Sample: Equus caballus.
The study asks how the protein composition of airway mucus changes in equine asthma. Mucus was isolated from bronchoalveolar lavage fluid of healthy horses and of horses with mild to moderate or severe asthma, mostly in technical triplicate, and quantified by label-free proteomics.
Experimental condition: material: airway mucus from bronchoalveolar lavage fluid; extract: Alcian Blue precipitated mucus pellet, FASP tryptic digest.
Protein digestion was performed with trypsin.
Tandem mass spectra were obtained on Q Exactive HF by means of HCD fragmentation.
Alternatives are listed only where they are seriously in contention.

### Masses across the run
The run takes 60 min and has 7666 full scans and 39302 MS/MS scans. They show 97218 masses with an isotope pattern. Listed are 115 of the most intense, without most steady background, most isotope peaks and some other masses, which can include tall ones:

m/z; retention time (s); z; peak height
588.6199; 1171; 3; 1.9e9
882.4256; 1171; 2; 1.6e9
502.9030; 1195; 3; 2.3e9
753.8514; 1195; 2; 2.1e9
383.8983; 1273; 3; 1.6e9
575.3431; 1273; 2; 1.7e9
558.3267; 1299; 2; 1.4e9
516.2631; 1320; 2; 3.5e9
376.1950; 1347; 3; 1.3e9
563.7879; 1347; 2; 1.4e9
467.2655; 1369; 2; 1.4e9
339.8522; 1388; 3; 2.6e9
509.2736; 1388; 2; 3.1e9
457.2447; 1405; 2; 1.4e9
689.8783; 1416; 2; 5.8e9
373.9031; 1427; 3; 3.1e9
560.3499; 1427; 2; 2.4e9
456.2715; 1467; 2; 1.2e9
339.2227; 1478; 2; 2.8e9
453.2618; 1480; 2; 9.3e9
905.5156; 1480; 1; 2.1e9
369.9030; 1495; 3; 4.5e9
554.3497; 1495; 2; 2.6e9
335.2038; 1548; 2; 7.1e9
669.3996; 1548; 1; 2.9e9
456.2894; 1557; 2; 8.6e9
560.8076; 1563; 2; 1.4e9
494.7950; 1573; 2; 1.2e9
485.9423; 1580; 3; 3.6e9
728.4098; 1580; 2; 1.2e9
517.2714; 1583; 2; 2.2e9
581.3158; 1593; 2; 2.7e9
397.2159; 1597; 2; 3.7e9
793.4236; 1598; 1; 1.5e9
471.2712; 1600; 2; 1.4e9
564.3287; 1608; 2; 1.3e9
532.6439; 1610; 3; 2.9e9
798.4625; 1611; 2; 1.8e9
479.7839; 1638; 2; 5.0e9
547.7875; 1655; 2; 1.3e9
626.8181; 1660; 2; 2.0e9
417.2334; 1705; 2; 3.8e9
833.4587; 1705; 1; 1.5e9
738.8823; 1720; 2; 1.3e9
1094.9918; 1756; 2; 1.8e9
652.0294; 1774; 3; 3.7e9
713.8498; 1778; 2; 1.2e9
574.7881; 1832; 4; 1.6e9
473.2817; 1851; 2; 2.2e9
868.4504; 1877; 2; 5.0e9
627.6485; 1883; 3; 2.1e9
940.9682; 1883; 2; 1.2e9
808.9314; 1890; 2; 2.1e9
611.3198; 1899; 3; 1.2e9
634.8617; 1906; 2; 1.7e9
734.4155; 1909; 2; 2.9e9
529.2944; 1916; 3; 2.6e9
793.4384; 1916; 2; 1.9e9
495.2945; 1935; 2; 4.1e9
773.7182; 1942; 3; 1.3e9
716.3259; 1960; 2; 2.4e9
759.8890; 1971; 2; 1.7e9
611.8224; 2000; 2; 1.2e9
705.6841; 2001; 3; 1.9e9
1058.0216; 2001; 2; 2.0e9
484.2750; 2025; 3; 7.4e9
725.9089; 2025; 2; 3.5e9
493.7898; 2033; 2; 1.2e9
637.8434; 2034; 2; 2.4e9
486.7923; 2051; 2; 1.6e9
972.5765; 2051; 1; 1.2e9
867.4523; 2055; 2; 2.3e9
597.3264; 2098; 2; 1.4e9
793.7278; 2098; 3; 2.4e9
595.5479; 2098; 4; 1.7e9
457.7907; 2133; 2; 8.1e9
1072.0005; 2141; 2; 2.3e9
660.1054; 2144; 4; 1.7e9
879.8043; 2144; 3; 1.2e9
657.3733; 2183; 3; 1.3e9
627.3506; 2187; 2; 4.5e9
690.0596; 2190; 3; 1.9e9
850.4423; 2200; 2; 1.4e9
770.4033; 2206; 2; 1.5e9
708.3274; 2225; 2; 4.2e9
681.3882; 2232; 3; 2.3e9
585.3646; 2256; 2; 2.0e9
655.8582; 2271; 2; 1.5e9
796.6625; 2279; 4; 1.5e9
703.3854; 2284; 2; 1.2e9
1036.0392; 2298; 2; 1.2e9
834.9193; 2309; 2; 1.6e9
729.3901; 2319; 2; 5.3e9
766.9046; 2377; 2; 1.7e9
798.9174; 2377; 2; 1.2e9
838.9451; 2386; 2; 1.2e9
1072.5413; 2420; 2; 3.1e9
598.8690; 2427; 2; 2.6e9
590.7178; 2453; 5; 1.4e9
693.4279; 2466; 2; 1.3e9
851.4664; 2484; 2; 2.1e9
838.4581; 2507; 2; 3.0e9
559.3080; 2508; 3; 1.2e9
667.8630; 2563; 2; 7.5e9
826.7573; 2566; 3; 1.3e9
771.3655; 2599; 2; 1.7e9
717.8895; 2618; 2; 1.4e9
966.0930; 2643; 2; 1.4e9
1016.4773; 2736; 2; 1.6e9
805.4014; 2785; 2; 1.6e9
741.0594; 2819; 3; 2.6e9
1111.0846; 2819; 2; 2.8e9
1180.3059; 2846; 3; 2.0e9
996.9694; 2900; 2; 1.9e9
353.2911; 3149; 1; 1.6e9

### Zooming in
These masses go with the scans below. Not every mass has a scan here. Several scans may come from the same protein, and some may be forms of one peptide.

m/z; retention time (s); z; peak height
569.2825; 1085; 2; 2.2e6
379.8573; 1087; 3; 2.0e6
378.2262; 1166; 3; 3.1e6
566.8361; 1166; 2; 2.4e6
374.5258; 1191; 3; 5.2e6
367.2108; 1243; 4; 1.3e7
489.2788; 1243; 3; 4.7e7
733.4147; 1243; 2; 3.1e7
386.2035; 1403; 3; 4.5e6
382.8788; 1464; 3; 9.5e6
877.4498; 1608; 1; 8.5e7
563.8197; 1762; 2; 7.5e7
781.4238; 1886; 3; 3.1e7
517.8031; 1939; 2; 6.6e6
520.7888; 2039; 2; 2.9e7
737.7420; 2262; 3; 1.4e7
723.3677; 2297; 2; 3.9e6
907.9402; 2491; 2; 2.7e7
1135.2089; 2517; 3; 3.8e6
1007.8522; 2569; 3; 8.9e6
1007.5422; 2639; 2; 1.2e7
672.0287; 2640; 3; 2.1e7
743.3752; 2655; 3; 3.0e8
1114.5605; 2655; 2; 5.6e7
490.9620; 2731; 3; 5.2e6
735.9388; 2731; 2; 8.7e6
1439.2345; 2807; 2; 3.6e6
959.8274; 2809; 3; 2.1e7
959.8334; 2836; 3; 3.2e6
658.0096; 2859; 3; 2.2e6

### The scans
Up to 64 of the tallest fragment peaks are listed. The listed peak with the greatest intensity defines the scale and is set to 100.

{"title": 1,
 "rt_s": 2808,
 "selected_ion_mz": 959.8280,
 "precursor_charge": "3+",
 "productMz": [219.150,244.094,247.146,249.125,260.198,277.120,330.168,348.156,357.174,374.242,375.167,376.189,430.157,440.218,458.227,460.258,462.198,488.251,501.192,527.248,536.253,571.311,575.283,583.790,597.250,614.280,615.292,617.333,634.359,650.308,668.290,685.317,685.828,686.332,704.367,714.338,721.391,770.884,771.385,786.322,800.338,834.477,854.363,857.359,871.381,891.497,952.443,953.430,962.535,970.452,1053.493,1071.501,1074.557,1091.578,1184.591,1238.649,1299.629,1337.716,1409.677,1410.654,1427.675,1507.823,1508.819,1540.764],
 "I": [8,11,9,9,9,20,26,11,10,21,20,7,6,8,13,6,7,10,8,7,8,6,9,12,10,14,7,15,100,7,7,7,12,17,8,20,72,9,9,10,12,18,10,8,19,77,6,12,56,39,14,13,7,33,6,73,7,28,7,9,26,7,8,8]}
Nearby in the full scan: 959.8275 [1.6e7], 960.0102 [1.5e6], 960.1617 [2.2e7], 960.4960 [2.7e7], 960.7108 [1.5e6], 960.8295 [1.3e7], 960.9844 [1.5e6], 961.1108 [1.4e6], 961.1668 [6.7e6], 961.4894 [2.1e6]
Candidate peptides:
- AIADNEADAVTLDAGLVFEAGLSPYNLK | 99%
From: Serotransferrin (TF, P27425)
Marked peaks:
219.150	internal VF-28
244.094	internal NE
247.146	internal VF
249.125	internal FE-28
260.198	y2
277.120	internal FE
330.168	internal TLD
348.156	internal FEA
374.242	y3
375.167	internal PYN
376.189	internal VFE
430.157	internal ADNE
462.198	internal SPYN
488.251	internal PYNL
597.250	b6-17
614.280	b6
617.333	y5-17
634.359	y5
668.290	b7-17
685.317	b7
704.367	y6-17
721.391	y6
834.477	y7
854.363	b9-17
871.381	b9
891.497	y8
952.443	b10-18
953.430	b10-17
962.535	y9
970.452	b10
1053.493	b11-18
1071.501	b11
1074.557	y10-17
1091.578	y10
1184.591	b12
1238.649	y11
1337.716	y12
1410.654	b15-17
1427.675	b15
1507.823	y14
1508.819	y14 iso1
1540.764	b16

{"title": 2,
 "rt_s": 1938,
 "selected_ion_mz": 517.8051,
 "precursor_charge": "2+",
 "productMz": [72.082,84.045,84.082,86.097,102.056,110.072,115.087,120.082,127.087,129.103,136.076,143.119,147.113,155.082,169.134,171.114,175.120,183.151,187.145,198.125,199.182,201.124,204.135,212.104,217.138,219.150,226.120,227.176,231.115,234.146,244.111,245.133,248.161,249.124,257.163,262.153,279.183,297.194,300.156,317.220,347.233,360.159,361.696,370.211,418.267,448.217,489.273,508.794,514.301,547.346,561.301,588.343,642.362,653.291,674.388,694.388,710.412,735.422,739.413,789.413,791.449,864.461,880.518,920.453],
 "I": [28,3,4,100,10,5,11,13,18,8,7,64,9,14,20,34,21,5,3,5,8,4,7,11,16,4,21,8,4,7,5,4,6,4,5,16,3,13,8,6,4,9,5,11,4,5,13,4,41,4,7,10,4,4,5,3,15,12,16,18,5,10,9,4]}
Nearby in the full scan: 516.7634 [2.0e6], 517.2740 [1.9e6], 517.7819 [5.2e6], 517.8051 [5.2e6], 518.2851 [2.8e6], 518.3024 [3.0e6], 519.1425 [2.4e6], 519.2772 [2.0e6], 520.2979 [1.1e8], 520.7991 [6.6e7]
Candidate peptides:
- GPGIYSLLSK | 90%
From: Granzyme A (GZMA, F6TIE2)
Marked peaks:
84.082	imm(K-17)
86.097	imm(L/I)
127.087	a2
129.103	y1-18
136.076	imm(Y)
147.113	y1
155.082	b2
212.104	b3
234.146	y2
347.233	y3
508.794	p-18^2
547.346	y5
710.412	y6
880.518	y8

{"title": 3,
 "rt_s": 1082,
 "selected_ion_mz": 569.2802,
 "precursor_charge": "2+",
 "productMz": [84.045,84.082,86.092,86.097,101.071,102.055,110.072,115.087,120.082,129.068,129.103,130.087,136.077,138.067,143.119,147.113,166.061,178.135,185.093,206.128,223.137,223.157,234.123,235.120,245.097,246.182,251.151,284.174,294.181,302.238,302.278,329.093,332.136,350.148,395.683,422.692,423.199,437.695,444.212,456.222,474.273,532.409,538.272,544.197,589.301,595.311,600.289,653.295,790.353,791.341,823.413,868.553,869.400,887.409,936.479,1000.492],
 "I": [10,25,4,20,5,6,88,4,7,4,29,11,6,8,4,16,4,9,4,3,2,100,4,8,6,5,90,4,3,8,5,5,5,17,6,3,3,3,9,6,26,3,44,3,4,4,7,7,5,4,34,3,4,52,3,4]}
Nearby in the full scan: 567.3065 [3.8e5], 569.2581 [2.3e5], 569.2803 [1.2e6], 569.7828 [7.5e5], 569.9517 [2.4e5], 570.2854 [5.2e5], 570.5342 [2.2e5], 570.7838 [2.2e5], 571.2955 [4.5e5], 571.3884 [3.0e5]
Candidate peptides:
- HLPHDPM[+15.9949]FK | 99%
From: Citrate synthase (CS, F6XMS1)
Marked peaks:
84.082	imm(K-17)
86.097	imm(L/I)
110.072	imm(H)
120.082	imm(F)
129.103	y1-18
130.087	y1-17
147.113	y1
223.157	a2
235.120	internal PH
245.097	internal PM[+15.9949]
251.151	b2
294.181	y2
350.148	internal PHD
395.683	y6^2
422.692	b7^2
444.212	y7^2
474.273	y4-64
538.272	y4
589.301	y5-64
600.289	b5
653.295	y5
790.353	y6
823.413	y7-64
869.400	y7-18
887.409	y7
1000.492	y8

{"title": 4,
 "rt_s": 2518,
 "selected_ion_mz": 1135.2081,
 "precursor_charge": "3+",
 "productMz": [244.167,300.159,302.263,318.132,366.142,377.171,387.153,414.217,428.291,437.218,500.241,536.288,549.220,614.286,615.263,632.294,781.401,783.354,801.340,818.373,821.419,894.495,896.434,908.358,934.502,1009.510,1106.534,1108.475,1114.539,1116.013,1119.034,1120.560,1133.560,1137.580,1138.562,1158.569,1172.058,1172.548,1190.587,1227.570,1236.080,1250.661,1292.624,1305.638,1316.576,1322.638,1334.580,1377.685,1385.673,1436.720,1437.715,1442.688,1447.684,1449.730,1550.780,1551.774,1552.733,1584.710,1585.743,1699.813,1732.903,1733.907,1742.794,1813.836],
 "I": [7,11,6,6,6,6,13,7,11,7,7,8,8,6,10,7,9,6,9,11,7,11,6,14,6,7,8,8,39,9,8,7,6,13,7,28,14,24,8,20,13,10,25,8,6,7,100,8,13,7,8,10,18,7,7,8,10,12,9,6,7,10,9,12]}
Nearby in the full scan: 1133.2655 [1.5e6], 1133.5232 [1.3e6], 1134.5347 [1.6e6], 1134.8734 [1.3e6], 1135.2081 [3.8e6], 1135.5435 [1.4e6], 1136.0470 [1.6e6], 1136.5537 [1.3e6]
Candidate peptides:
- TESSLNWLQDPAFVASAHIPESLGSSQGDDDK selected as M+2 | 90%
From: Semaphorin-4B (SEMA4B, F6UP61)
Marked peaks:
318.132	b3
377.171	y3
387.153	b4-18
414.217	internal LNW
500.241	b5-18
549.220	y5
614.286	b6-18
615.263	b6-17
632.294	b6
801.340	b7-17
818.373	b7
908.358	y9
1108.475	y11
1114.539	y22^2
1138.562	b21-18^2
1172.058	y23^2
1227.570	y24-17^2
1236.080	y24^2
1292.624	y25^2
1316.576	y13-18
1334.580	y13
1385.673	y26^2
1442.688	y27^2
1447.684	y14
1584.710	y15
1742.794	y17
1813.836	y18

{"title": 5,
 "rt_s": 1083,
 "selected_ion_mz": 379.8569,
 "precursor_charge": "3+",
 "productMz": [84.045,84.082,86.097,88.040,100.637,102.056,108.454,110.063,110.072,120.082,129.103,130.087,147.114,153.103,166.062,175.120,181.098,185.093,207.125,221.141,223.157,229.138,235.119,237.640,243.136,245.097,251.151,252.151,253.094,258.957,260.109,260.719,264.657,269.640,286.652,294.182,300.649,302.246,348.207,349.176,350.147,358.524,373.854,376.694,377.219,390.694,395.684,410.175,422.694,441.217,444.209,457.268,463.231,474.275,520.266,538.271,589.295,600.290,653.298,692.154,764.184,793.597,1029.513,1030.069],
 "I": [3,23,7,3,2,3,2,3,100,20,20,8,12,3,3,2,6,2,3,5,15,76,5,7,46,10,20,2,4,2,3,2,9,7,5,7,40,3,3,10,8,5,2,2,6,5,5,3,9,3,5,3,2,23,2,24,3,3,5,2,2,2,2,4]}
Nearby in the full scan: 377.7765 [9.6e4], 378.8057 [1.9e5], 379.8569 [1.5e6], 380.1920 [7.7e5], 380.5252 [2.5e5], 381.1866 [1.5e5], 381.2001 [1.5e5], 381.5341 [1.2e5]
Same neutral mass as scan 3, at another charge and at about the same time. The peaks in common include scan 3's b5, b7^2, y1, y2, y4, y5, y6^2 and y7^2.
Candidate peptides:
- HLPHDPM[+15.9949]FK | 99%
From: Citrate synthase (CS, F6XMS1)
Marked peaks:
84.082	imm(K-17)
86.097	imm(L/I)
88.040	imm(D)
110.072	imm(H)
120.082	imm(F)
129.103	y1-18
130.087	y1-17
147.114	y1
207.125	internal PH-28
223.157	a2
235.119	internal PH
237.640	y4-64^2
243.136	b4^2
245.097	internal PM[+15.9949]
251.151	b2
253.094	internal HD
269.640	y4^2
294.182	y2
300.649	b5^2
348.207	b3
349.176	b6^2
350.147	internal PHD
358.524	p-64^3
373.854	p-18^3
377.219	y3-64
395.684	y6^2
422.694	b7^2
441.217	y3
444.209	y7^2
463.231	internal LPHD
474.275	y4-64
538.271	y4
600.290	b5
653.298	y5

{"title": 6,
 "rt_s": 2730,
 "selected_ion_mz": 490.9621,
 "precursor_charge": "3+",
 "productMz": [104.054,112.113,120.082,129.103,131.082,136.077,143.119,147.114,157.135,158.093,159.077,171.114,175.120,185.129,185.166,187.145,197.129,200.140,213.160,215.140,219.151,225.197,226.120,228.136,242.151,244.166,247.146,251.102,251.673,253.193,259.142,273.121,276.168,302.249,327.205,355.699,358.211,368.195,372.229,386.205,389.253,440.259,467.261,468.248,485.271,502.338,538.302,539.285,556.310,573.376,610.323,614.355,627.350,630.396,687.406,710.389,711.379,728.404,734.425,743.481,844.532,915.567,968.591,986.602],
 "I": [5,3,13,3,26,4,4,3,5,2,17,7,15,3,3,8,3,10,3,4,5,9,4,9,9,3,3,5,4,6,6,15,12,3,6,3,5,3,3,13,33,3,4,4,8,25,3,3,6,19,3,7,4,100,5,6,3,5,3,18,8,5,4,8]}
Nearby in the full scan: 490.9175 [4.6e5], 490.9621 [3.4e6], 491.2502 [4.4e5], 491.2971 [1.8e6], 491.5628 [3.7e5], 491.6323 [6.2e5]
Candidate peptides:
- SANLVAATLGAILTR | 99%
From: hexokinase (HK1, A0A5F5PLX4)
Marked peaks:
131.082	a2
143.119	internal VA-28
157.135	internal AI-28
158.093	y1-17
159.077	b2
171.114	internal VA
175.120	y1
185.129	internal AI
185.166	internal LV-28
187.145	internal TL-28
197.129	internal TL-18
200.140	internal NL-28
213.160	internal LV
215.140	internal TL
228.136	internal NL
242.151	internal VAA
251.673	y4^2
259.142	y2-17
273.121	b3
276.168	y2
327.205	internal NLV
358.211	a4
368.195	b4-18
372.229	y3-17
386.205	b4
389.253	y3
467.261	b5-18
468.248	b5-17
485.271	b5
502.338	y4
538.302	b6-18
539.285	b6-17
556.310	b6
573.376	y5
610.323	b7-17
627.350	b7
630.396	y6
710.389	b8-18
728.404	b8
743.481	y7
844.532	y8
915.567	y9
968.591	y10-18
986.602	y10

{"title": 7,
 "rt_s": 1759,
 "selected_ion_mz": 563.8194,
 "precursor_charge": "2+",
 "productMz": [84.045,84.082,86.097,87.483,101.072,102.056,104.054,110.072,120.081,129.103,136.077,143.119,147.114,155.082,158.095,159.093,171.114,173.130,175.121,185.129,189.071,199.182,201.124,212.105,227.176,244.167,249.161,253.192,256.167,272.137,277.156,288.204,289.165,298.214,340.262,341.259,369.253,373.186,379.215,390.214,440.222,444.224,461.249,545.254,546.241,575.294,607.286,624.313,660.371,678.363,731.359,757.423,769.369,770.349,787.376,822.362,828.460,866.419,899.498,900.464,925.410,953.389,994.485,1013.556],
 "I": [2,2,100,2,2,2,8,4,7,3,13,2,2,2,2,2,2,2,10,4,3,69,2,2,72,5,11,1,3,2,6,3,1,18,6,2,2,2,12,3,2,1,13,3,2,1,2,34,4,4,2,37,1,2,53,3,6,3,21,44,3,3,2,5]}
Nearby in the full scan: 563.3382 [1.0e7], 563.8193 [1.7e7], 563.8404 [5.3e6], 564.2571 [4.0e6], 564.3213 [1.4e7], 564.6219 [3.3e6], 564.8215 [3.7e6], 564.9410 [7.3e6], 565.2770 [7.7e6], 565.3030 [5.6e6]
Candidate peptides: no confident match
Several fragments fit a peptide of similar m/z: LLAAPGSVELR [z=2] - y1 175.121, b2 227.176, y2 288.204, b3 298.214, b4 369.253, y6 660.371, y7 757.423, y8 828.460, y9 899.498

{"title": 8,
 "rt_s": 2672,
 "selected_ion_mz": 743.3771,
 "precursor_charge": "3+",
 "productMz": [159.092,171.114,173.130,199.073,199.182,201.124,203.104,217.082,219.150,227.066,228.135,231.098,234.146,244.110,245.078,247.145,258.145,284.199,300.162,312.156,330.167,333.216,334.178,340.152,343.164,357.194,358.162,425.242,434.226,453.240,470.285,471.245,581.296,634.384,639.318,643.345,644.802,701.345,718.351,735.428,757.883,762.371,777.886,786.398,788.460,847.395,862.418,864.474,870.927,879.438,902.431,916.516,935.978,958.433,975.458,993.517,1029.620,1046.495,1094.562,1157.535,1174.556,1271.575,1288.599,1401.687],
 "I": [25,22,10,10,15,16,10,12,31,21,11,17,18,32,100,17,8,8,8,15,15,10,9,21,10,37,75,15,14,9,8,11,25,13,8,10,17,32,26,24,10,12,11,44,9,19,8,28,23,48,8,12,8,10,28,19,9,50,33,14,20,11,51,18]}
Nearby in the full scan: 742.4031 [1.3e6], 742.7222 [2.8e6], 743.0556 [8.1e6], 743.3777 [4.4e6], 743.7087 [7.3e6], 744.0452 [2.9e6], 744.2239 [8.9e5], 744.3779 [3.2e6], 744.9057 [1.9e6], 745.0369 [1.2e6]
Candidate peptides:
- EDLIWGLLNQAQEHFGTEK | 99%
From: Serotransferrin (TF, P27425)
Marked peaks:
159.092	imm(W)
171.114	internal GL
203.104	internal TE-28
217.082	a2
227.066	b2-18
228.135	internal LN
231.098	internal TE
244.110	internal WG
245.078	b2
258.145	y2-18
284.199	internal GLL
330.167	a3
340.152	b3-18
357.194	internal IWG
358.162	b3
434.226	y4
453.240	b4-18
471.245	b4
581.296	y5
639.318	b5-18
644.802	y11^2
701.345	y12^2
718.351	y6
757.883	y13^2
777.886	y14-17^2
786.398	y14^2
847.395	y7
870.927	y15-17^2
879.438	y15^2
935.978	y16^2
958.433	y8-17
975.458	y8
1046.495	y9
1157.535	y10-17
1174.556	y10
1271.575	y11-17
1288.599	y11
1401.687	y12

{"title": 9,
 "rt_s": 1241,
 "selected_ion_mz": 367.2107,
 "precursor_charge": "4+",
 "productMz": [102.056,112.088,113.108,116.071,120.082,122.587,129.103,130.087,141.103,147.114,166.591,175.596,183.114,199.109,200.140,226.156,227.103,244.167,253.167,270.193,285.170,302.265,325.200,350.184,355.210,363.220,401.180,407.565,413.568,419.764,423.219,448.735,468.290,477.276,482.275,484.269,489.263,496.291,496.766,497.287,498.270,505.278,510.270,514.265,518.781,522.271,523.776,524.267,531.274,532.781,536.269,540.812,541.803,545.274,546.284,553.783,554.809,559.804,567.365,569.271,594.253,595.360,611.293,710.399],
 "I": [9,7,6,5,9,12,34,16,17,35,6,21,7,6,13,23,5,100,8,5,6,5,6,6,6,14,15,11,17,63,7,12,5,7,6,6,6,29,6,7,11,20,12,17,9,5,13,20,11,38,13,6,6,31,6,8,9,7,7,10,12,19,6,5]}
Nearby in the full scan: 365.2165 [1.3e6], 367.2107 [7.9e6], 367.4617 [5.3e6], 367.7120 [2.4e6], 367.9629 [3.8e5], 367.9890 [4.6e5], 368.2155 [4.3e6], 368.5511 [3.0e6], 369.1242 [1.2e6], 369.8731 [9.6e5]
Candidate peptides:
- NLREDIRPEVPK | 99%
From: Serotransferrin (TF, P27425)
Marked peaks:
102.056	imm(E)
112.088	imm(R-17)
122.587	y2^2
129.103	y1-18
130.087	y1-17
147.114	y1
200.140	a2
226.156	y2-18
244.167	y2
285.170	y5^2
363.220	y6^2
401.180	internal RED
413.568	y10^3
419.764	y7^2
477.276	y8^2
482.275	internal DIRP
489.263	b8-17^2
496.291	internal IRPE
514.265	internal LRED
541.803	y9^2
553.783	b9-17^2

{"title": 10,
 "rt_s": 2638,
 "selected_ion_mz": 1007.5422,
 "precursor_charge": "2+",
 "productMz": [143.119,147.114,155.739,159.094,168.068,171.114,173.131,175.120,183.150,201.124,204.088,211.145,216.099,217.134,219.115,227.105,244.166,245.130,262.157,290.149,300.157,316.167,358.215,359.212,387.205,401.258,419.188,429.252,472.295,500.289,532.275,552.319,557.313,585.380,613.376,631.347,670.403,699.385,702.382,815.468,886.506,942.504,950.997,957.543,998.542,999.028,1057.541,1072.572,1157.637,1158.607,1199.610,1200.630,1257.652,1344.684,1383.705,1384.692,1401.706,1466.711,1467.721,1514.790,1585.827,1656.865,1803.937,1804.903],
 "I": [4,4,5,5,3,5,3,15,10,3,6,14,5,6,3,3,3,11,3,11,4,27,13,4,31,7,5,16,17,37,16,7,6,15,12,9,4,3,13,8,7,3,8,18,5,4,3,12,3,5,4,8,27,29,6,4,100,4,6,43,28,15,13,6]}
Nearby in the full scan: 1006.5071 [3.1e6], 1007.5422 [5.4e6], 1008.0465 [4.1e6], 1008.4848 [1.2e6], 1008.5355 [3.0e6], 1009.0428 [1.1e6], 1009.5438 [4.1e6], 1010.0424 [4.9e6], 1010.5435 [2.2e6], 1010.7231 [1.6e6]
Candidate peptides:
- LPFAALGSGQDAALAVLEDR | 99%
From: proteasome endopeptidase complex (PSMB10, F6SZ35)
Marked peaks:
143.119	internal LG-28
171.114	internal LG
175.120	y1
183.150	a2
211.145	b2
217.134	internal PF-28
219.115	internal FA
245.130	internal PF
290.149	y2
316.167	internal PFA
358.215	b3
387.205	internal PFAA
401.258	a4
419.188	y3
429.252	b4
472.295	a5
500.289	b5
532.275	y4
557.313	internal PFAALG
585.380	a6
613.376	b6
631.347	y5
670.403	b7
702.382	y6
815.468	y7
886.506	y8
942.504	b10
950.997	y19^2
957.543	y9
998.542	p-18^2
999.028	p-17^2
1057.541	b11
1072.572	y10
1199.610	b13
1200.630	y11
1257.652	y12
1344.684	y13
1383.705	y14-18
1384.692	y14-17
1401.706	y14
1514.790	y15
1585.827	y16
1656.865	y17
1803.937	y18

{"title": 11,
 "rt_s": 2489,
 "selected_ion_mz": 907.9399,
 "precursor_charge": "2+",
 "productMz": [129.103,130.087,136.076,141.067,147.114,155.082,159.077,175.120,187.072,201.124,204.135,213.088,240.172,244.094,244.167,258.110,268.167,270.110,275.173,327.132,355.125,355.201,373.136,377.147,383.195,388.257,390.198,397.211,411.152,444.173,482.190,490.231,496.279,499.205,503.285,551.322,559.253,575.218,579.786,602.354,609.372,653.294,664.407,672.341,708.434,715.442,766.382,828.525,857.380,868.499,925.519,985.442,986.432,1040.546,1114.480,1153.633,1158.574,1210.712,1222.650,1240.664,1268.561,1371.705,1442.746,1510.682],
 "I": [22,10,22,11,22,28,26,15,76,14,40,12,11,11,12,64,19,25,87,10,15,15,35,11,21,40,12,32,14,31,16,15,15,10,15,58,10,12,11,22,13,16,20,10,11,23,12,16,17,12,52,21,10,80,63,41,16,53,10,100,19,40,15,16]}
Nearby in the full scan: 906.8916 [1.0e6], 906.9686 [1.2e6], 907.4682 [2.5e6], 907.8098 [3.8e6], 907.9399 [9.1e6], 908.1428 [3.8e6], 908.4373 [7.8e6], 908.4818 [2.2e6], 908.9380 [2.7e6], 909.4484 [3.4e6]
Candidate peptides:
- GEADAMSLDGGFIYIAGK | 99%
From: Serotransferrin (TF, P27425)
Marked peaks:
129.103	y1-18
130.087	y1-17
136.076	imm(Y)
147.114	y1
159.077	a2
187.072	b2
201.124	internal SL
204.135	y2
258.110	b3
275.173	y3
355.125	b4-18
373.136	b4
377.147	internal DGGF
388.257	y4
444.173	b5
551.322	y5
575.218	b6
664.407	y6
868.499	y8
925.519	y9
1040.546	y10
1153.633	y11
1222.650	y12-18
1240.664	y12
1371.705	y13
1442.746	y14

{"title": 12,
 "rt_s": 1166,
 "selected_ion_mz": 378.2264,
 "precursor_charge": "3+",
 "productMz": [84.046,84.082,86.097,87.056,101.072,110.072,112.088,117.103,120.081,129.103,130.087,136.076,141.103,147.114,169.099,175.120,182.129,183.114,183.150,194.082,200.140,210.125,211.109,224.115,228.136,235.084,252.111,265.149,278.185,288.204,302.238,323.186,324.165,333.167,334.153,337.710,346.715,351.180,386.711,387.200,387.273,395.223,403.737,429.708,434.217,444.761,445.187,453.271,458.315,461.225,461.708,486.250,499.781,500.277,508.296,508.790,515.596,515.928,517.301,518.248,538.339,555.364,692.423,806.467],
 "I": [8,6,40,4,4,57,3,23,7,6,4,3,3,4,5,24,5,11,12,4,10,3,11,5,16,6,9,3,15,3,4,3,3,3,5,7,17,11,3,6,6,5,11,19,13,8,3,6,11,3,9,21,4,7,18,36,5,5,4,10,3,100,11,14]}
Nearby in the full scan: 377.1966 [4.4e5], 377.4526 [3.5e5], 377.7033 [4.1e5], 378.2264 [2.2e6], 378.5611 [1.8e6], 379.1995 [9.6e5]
Candidate peptides:
- VQVNHPAVLR | 99%
From: Deoxyribose-phosphate aldolase (DERA, A0A3Q2HI48)
Marked peaks:
84.046	imm(Q-17)
86.097	imm(L/I)
87.056	imm(N)
101.072	imm(Q)
110.072	imm(H)
112.088	imm(R-17)
141.103	internal PA-28
169.099	internal PA
175.120	y1
200.140	a2
210.125	b2-18
211.109	b2-17
224.115	internal NH-28
228.136	b2
252.111	internal NH
278.185	y5^2
288.204	y2
346.715	y6^2
351.180	internal VNH
387.273	y3
395.223	y7-17^2
403.737	y7^2
444.761	y8-17^2
453.271	y8^2
458.315	y4
508.790	y9-17^2
517.301	y9^2
538.339	y5-17
555.364	y5
692.423	y6
806.467	y7

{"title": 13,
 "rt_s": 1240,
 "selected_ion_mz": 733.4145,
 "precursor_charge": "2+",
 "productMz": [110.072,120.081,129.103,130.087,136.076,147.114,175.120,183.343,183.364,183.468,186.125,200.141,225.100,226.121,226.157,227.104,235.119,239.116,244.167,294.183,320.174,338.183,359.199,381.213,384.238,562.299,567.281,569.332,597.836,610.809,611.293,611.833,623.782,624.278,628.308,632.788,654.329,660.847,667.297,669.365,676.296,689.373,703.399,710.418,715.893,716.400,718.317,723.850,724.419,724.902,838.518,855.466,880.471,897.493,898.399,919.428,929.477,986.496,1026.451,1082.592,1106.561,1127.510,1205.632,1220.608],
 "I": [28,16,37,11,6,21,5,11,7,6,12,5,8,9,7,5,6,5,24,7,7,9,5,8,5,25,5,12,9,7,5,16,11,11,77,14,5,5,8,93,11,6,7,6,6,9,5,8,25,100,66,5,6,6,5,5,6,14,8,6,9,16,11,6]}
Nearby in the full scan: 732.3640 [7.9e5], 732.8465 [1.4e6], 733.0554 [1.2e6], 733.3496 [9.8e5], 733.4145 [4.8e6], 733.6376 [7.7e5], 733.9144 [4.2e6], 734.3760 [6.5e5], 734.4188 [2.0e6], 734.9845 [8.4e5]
Candidate peptides:
- NLREDIRPEVPK | 99%
From: Serotransferrin (TF, P27425)
Marked peaks:
129.103	y1-18
130.087	y1-17
147.114	y1
200.141	a2
226.157	y2-18
227.104	internal PE
244.167	y2
384.238	b3
562.299	b9^2
569.332	y5
611.833	b10^2
628.308	b5
724.902	p-17^2
838.518	y7
880.471	b7-17
897.493	b7
1082.592	y9
1106.561	b9-17
1205.632	b10-17
Apparently also in the isolation window: ISHTQEDC[+57.0215]LSFK [z=2] - y2 294.183, b3 338.183, y3 381.213, y5 654.329, y7 898.399, y9 1127.510

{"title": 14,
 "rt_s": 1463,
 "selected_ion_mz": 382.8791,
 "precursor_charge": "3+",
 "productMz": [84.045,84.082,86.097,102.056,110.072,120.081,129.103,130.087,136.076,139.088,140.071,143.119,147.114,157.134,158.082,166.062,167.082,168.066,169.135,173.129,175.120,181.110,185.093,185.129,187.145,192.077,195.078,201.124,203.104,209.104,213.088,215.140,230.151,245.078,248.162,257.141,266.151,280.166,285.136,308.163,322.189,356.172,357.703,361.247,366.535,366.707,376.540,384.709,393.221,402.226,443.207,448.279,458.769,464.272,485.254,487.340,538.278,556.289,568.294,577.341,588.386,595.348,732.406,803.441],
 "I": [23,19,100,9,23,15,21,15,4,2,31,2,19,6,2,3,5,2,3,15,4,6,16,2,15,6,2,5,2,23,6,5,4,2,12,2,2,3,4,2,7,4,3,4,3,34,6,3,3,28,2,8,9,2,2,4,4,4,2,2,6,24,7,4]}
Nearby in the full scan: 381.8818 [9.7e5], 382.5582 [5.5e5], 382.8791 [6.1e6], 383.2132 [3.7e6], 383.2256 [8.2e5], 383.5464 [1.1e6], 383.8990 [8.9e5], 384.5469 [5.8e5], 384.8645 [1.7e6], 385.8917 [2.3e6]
Candidate peptides:
- ETLAHFSLTK | 99%
From: hexokinase (HK1, A0A5F5PLX4)
Marked peaks:
84.045	imm(E-18)
84.082	imm(K-17)
86.097	imm(L/I)
102.056	a1
110.072	imm(H)
120.081	imm(F)
129.103	y1-18
130.087	y1-17
147.114	y1
157.134	internal LA-28
173.129	internal SL-28
181.110	internal AH-28
185.129	internal LA
187.145	internal TL-28
201.124	internal SL
203.104	a2
209.104	internal AH
213.088	b2-18
215.140	internal TL
230.151	y2-18
248.162	y2
257.141	internal HF-28
285.136	internal HF
322.189	internal LAH
356.172	internal AHF
357.703	y6-18^2
361.247	y3
366.707	y6^2
393.221	y7-18^2
402.226	y7^2
443.207	internal AHFS
448.279	y4
458.769	y8^2
485.254	internal HFSL
577.341	y5-18
595.348	y5
732.406	y6
803.441	y7

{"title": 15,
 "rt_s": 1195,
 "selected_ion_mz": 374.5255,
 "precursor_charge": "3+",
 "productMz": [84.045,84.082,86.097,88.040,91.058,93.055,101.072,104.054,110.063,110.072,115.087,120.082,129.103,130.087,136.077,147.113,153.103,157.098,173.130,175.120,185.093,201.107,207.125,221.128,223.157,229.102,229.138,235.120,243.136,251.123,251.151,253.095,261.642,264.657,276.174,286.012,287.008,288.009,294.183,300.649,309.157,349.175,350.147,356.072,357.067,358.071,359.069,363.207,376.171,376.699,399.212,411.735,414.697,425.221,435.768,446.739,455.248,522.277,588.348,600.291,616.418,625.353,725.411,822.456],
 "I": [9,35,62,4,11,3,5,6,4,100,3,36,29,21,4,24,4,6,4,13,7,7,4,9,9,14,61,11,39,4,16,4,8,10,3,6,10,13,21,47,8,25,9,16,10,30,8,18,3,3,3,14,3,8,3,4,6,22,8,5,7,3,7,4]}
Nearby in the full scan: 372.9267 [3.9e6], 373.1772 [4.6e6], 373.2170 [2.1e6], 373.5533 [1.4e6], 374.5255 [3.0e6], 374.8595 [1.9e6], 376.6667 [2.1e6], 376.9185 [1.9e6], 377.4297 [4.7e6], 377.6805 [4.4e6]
Relative to scan 3, this peptide measures about 15.99 Da lighter. Recurring here: that scan's b2, b5, y1 and y2. Shifted by that mass, divided by the ion's charge: scan 3's b7^2 to 414.697, y4 to 522.277.
Candidate peptides:
- HLPHDPMFK | 99%
From: Citrate synthase (CS, F6XMS1)
Marked peaks:
84.082	imm(K-17)
86.097	imm(L/I)
88.040	imm(D)
104.054	imm(M)
110.072	imm(H)
120.082	imm(F)
129.103	y1-18
130.087	y1-17
147.113	y1
201.107	internal PM-28
207.125	internal PH-28
223.157	a2
229.102	internal PM
235.120	internal PH
243.136	b4^2
251.151	b2
253.095	internal HD
261.642	y4^2
276.174	y2-18
294.183	y2
300.649	b5^2
349.175	b6^2
350.147	internal PHD
376.171	internal PMF
414.697	b7^2
425.221	y3
522.277	y4
600.291	b5

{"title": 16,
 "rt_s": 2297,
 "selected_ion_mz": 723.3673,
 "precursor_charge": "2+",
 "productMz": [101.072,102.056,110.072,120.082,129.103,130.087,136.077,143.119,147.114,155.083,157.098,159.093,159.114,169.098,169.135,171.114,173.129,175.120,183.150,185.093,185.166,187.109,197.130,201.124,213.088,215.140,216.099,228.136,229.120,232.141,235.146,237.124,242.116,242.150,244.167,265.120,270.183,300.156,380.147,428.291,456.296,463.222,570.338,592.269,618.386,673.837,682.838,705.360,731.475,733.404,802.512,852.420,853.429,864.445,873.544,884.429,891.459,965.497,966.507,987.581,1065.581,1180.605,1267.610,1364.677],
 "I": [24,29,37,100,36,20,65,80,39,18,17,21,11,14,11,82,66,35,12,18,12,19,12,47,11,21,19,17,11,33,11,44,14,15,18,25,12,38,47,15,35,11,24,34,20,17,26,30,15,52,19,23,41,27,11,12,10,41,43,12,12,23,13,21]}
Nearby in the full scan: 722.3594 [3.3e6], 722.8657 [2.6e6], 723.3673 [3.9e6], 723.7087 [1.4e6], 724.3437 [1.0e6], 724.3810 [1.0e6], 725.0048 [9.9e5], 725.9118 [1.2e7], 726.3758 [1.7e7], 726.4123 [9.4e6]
Candidate peptides:
- TYDVLFLGTSDGR selected as M+2 | 99%
From: Semaphorin-4B (SEMA4B, F6UP61)
Marked peaks:
120.082	imm(F)
136.077	imm(Y)
175.120	y1
232.141	y2
237.124	a2
265.120	b2
380.147	b3
592.269	y6
705.360	y7
852.420	y8
853.429	y8 iso1
891.459	b8-18
965.497	y9
966.507	y9 iso1

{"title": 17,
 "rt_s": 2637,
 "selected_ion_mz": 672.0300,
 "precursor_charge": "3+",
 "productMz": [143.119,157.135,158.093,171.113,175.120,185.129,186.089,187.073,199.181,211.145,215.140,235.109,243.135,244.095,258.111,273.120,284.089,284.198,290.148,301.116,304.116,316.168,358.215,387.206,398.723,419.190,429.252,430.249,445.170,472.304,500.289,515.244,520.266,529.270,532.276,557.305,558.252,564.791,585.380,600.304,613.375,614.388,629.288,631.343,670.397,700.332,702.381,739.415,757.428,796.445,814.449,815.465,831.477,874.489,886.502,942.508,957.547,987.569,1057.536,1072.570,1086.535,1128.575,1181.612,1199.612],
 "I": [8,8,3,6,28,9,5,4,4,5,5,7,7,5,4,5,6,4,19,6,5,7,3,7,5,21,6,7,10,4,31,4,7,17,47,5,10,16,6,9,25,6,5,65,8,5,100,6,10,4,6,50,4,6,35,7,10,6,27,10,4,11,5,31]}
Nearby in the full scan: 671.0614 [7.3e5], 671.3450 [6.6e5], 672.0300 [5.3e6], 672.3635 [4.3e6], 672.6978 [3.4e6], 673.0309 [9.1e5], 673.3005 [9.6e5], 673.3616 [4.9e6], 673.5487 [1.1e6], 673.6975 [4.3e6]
The same neutral mass as scan 10, at another charge and at about the same time. The peaks in common include that scan's y3, y4, y5, y6, y7, y8, y9 and y10.
Candidate peptides:
- LPFAALGSGQDAALAVLEDR | 95%
From: proteasome endopeptidase complex (PSMB10, F6SZ35)
Marked peaks:
143.119	internal LG-28
157.135	internal AL-28
158.093	y1-17
171.113	internal LG
175.120	y1
185.129	internal AL
186.089	internal GQ
187.073	internal DA
211.145	b2
215.140	internal LE-28
243.135	internal LE
244.095	internal QD
258.111	internal DAA
273.120	y2-17
284.198	internal LAV
290.148	y2
301.116	internal GQD
316.168	internal PFA
358.215	b3
387.206	internal PFAA
419.190	y3
429.252	b4
500.289	b5
515.244	y4-17
532.276	y4
585.380	a6
613.375	b6
631.343	y5
670.397	b7
702.381	y6
739.415	b8-18
757.428	b8
796.445	b9-18
814.449	b9
815.465	y7
886.502	y8
942.508	b10
957.547	y9
1057.536	b11
1072.570	y10
1128.575	b12
1181.612	b13-18
1199.612	b13

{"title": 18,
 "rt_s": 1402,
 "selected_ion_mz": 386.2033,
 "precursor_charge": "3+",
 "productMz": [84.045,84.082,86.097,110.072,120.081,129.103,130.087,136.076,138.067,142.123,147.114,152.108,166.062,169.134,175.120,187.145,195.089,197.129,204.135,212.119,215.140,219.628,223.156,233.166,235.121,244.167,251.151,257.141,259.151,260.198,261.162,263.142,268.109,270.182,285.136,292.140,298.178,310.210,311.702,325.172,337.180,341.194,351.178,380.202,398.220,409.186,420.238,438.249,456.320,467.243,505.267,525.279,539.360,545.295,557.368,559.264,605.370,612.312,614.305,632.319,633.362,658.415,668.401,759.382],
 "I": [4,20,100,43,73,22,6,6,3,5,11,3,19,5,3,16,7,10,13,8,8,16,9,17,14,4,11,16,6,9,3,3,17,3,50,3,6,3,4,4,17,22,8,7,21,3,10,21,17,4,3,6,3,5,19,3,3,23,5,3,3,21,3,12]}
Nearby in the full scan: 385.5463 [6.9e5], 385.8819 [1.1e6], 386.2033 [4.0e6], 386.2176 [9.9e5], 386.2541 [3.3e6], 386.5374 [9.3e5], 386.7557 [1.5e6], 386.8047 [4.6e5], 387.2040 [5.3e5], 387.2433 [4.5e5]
Candidate peptides:
- FHLFSSPHGK | 99%
From: Serotransferrin (TF, P27425)
Marked peaks:
84.082	imm(K-17)
86.097	imm(L/I)
110.072	imm(H)
120.081	imm(F)
129.103	y1-18
130.087	y1-17
147.114	y1
195.089	internal HG
204.135	y2
219.628	y4^2
223.156	internal HL-28
233.166	internal LF-28
235.121	internal PH
251.151	internal HL
257.141	a2
261.162	internal LF
263.142	y5^2
285.136	b2
292.140	internal PHG
337.180	y9^3
341.194	y3
351.178	b6-18^2
380.202	p-18^3
398.220	b3
409.186	internal SSPH
420.238	y4-18
438.249	y4
505.267	y9^2
525.279	y5
545.295	b4
612.312	y6
614.305	b5-18
632.319	b5
759.382	y7

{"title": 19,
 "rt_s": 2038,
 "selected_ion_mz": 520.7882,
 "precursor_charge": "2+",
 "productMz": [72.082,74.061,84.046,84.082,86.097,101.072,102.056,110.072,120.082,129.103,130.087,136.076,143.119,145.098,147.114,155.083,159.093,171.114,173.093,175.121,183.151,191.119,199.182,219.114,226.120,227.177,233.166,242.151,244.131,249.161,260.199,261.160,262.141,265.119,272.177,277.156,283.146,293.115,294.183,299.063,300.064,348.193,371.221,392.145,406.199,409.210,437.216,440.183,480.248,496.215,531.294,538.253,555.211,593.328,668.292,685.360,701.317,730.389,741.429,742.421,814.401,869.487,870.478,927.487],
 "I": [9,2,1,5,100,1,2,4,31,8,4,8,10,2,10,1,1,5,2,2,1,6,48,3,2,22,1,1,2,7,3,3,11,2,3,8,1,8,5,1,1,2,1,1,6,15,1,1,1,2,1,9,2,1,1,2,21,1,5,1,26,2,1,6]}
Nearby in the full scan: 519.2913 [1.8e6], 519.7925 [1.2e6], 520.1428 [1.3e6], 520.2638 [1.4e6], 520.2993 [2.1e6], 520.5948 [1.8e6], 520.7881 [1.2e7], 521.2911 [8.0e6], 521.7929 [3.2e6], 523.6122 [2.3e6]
Candidate peptides:
- ILLEYFDK | 95%
From: Apolipoprotein B (APOB, A0A3Q2HRX3)
Marked peaks:
84.046	imm(E-18)
84.082	imm(K-17)
86.097	imm(L/I)
102.056	imm(E)
120.082	imm(F)
129.103	y1-18
130.087	y1-17
136.076	imm(Y)
147.114	y1
199.182	a2
227.177	b2
244.131	y2-18
262.141	y2
265.119	internal EY-28
293.115	internal EY
406.199	internal LEY
409.210	y3
440.183	internal EYF
555.211	internal EYFD
701.317	y5
814.401	y6
927.487	y7

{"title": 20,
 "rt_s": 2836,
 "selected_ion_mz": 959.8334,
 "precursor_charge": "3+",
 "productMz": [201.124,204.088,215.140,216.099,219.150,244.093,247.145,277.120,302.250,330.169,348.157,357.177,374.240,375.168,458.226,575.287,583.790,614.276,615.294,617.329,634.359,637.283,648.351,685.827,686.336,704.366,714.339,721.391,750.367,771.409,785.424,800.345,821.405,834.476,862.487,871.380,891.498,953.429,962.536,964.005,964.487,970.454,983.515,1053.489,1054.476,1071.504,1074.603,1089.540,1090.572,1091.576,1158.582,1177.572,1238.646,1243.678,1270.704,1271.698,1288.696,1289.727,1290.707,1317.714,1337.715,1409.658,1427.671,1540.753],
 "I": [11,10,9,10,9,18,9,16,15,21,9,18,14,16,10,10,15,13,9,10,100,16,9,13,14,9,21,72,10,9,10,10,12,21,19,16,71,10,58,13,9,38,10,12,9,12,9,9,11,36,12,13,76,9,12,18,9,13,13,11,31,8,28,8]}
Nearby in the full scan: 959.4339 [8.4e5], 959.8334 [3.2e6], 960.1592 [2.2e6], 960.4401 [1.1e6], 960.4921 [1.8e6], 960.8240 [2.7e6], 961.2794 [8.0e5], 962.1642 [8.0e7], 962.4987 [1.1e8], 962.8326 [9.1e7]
The same precursor as scan 1 and at about the same time. The peaks in common include that scan's y5, y6, y7, y8, y9, y10, y11 and y12.
Candidate peptides:
- AIADNEADAVTLDAGLVFEAGLSPYNLK | 99%
From: Serotransferrin (TF, P27425)
Marked peaks:
201.124	internal VT
215.140	internal TL
216.099	internal NE-28
219.150	internal VF-28
244.093	internal NE
247.145	internal VF
277.120	internal FE
330.169	internal TLD
348.157	internal FEA
357.177	internal ADAV
374.240	y3
375.168	internal PYN
614.276	b6
617.329	y5-17
634.359	y5
704.366	y6-17
721.391	y6
800.345	b8
834.476	y7
871.380	b9
891.498	y8
953.429	b10-17
962.536	y9
970.454	b10
1053.489	b11-18
1054.476	b11-17
1071.504	b11
1091.576	y10
1238.646	y11
1337.715	y12
1409.658	b15-18
1427.671	b15
1540.753	b16

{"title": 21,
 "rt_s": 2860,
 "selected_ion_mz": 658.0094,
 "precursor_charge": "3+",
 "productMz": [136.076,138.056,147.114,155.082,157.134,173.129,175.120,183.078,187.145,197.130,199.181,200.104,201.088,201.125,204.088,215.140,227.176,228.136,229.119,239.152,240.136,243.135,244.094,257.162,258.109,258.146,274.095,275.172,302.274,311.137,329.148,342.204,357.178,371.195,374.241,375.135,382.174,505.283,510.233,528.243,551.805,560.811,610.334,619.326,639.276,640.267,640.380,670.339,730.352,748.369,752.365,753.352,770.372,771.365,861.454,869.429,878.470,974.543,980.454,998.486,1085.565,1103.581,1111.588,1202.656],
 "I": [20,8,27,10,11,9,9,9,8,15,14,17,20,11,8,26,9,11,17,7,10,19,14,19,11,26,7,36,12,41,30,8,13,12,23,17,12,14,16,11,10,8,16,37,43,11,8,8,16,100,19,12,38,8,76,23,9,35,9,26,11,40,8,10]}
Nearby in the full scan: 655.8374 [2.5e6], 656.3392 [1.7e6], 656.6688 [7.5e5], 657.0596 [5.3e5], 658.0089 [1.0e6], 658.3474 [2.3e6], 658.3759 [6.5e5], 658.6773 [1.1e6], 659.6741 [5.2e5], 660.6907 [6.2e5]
Candidate peptides:
- EAQAQELVELIENMVQK | 75%
- other | 25%
Marked peaks:
147.114	y1
183.078	b2-18
199.181	internal LI-28
200.104	internal AQ
201.088	b2
201.125	internal VE-28
215.140	internal EL-28
227.176	internal LI
228.136	internal VQ
229.119	internal VE
243.135	internal EL
244.094	internal EN
257.162	y2-18
258.109	internal QE
258.146	y2-17
275.172	y2
311.137	b3-18
329.148	b3
342.204	internal ELV
357.178	internal IEN
371.195	internal QEL
374.241	y3
375.135	internal ENM
382.174	b4-18
505.283	y4
510.233	b5-18
528.243	b5
619.326	y5
639.276	b6-18
640.267	b6-17
730.352	y6-18
748.369	y6
752.365	b7-18
753.352	b7-17
770.372	b7
861.454	y7
974.543	y8
998.486	b9
1085.565	y9-18
1103.581	y9
1202.656	y10

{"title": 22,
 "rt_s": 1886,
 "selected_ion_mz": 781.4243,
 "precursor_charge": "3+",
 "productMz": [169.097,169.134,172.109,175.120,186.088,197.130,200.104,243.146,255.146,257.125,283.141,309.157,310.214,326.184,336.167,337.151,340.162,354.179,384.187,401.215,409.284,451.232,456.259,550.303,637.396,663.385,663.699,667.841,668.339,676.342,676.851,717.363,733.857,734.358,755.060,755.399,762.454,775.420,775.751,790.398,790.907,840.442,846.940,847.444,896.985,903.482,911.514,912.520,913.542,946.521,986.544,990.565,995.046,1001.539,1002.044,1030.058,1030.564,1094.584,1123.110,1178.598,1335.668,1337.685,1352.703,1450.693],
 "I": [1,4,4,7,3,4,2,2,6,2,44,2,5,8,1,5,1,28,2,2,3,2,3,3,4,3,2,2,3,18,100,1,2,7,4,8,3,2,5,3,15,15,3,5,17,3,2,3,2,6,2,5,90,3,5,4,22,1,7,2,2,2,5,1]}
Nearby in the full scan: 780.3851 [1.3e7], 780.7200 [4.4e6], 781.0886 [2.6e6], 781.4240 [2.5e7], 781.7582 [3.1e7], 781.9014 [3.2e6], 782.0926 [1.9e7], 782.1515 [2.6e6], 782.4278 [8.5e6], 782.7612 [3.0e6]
Candidate peptides: not identified

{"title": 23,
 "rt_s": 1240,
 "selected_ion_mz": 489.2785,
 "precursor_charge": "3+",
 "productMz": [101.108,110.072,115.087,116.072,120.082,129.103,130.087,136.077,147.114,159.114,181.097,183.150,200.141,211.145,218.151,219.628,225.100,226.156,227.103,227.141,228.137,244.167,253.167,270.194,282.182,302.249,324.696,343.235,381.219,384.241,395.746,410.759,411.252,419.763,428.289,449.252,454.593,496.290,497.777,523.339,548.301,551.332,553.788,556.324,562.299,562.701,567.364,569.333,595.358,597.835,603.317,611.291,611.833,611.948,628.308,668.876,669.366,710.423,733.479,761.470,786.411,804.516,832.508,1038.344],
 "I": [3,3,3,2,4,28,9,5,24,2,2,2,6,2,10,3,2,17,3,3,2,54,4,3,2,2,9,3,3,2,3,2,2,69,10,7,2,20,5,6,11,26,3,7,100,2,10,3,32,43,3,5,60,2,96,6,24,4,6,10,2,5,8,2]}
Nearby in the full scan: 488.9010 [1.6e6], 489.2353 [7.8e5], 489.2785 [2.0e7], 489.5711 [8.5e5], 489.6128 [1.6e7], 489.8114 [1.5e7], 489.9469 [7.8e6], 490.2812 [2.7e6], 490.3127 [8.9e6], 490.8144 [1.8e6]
Same neutral mass as scan 9, at another charge and at about the same time. Shared peaks include scan 9's y1, y2 and y7^2.
Candidate peptides:
- NLREDIRPEVPK | 99%
From: Serotransferrin (TF, P27425)
Marked peaks:
101.108	imm(K)
129.103	y1-18
130.087	y1-17
147.114	y1
200.141	a2
226.156	y2-18
227.103	internal PE
227.141	y2-17
228.137	b2
244.167	y2
270.194	internal LR
343.235	y3
384.241	b3
410.759	y7-18^2
411.252	y7-17^2
419.763	y7^2
449.252	b7^2
496.290	internal IRPE
497.777	b8^2
553.788	b9-17^2
562.299	b9^2
569.333	y5
603.317	b10-17^2
611.833	b10^2
628.308	b5

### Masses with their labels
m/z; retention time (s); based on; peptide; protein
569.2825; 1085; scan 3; HLPHDPM[+15.9949]FK; Citrate synthase (F6XMS1)
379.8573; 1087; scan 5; HLPHDPM[+15.9949]FK; Citrate synthase (F6XMS1)
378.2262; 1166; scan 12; VQVNHPAVLR; DERA
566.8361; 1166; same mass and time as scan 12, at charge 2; VQVNHPAVLR; DERA
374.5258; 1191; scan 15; HLPHDPMFK; Citrate synthase (F6XMS1)
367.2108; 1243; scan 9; NLREDIRPEVPK; TF
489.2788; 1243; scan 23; NLREDIRPEVPK; TF
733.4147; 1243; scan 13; NLREDIRPEVPK; TF
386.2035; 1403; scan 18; FHLFSSPHGK; TF
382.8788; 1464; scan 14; ETLAHFSLTK; HK1
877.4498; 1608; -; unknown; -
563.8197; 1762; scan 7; unknown; -
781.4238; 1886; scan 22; unknown; -
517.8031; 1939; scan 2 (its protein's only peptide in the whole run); GPGIYSLLSK; GZMA (rests on one peptide)
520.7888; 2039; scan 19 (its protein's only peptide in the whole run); ILLEYFDK; APOB (rests on one peptide)
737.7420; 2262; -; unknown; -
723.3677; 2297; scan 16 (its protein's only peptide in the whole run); TYDVLFLGTSDGR selected as M+2; SEMA4B (rests on one peptide)
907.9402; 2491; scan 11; GEADAMSLDGGFIYIAGK; TF
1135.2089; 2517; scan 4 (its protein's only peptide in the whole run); TESSLNWLQDPAFVASAHIPESLGSSQGDDDK selected as M+2; SEMA4B (rests on one peptide)
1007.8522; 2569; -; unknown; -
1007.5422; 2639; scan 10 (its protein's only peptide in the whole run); LPFAALGSGQDAALAVLEDR; PSMB10 (rests on one peptide)
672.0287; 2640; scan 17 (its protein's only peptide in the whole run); LPFAALGSGQDAALAVLEDR; PSMB10 (rests on one peptide)
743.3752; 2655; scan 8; EDLIWGLLNQAQEHFGTEK; TF
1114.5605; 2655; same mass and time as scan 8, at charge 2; EDLIWGLLNQAQEHFGTEK; TF
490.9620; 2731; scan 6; SANLVAATLGAILTR; HK1
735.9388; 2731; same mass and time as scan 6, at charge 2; SANLVAATLGAILTR; HK1
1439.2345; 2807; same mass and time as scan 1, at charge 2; AIADNEADAVTLDAGLVFEAGLSPYNLK; TF
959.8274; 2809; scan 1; AIADNEADAVTLDAGLVFEAGLSPYNLK; TF
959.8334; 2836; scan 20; AIADNEADAVTLDAGLVFEAGLSPYNLK; TF
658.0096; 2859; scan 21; EAQAQELVELIENMVQK (uncertain); -

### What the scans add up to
- Scans 1, 8, 9, 11, 13, 18, 20 and 23: 5 peptides of Serotransferrin (TF, P27425). These scans cover residues 67-94, 281-299, 303-312, 346-357 and 405-422 of its 706 residues.
- Scans 4 and 16: 2 peptides of Semaphorin-4B (SEMA4B, F6UP61). These scans cover residues 217-248 and 449-461 of its 826 residues.
- Scans 6 and 14: 2 peptides of hexokinase (HK1, A0A5F5PLX4). These scans cover residues 403-417 and 493-502 of its 936 residues.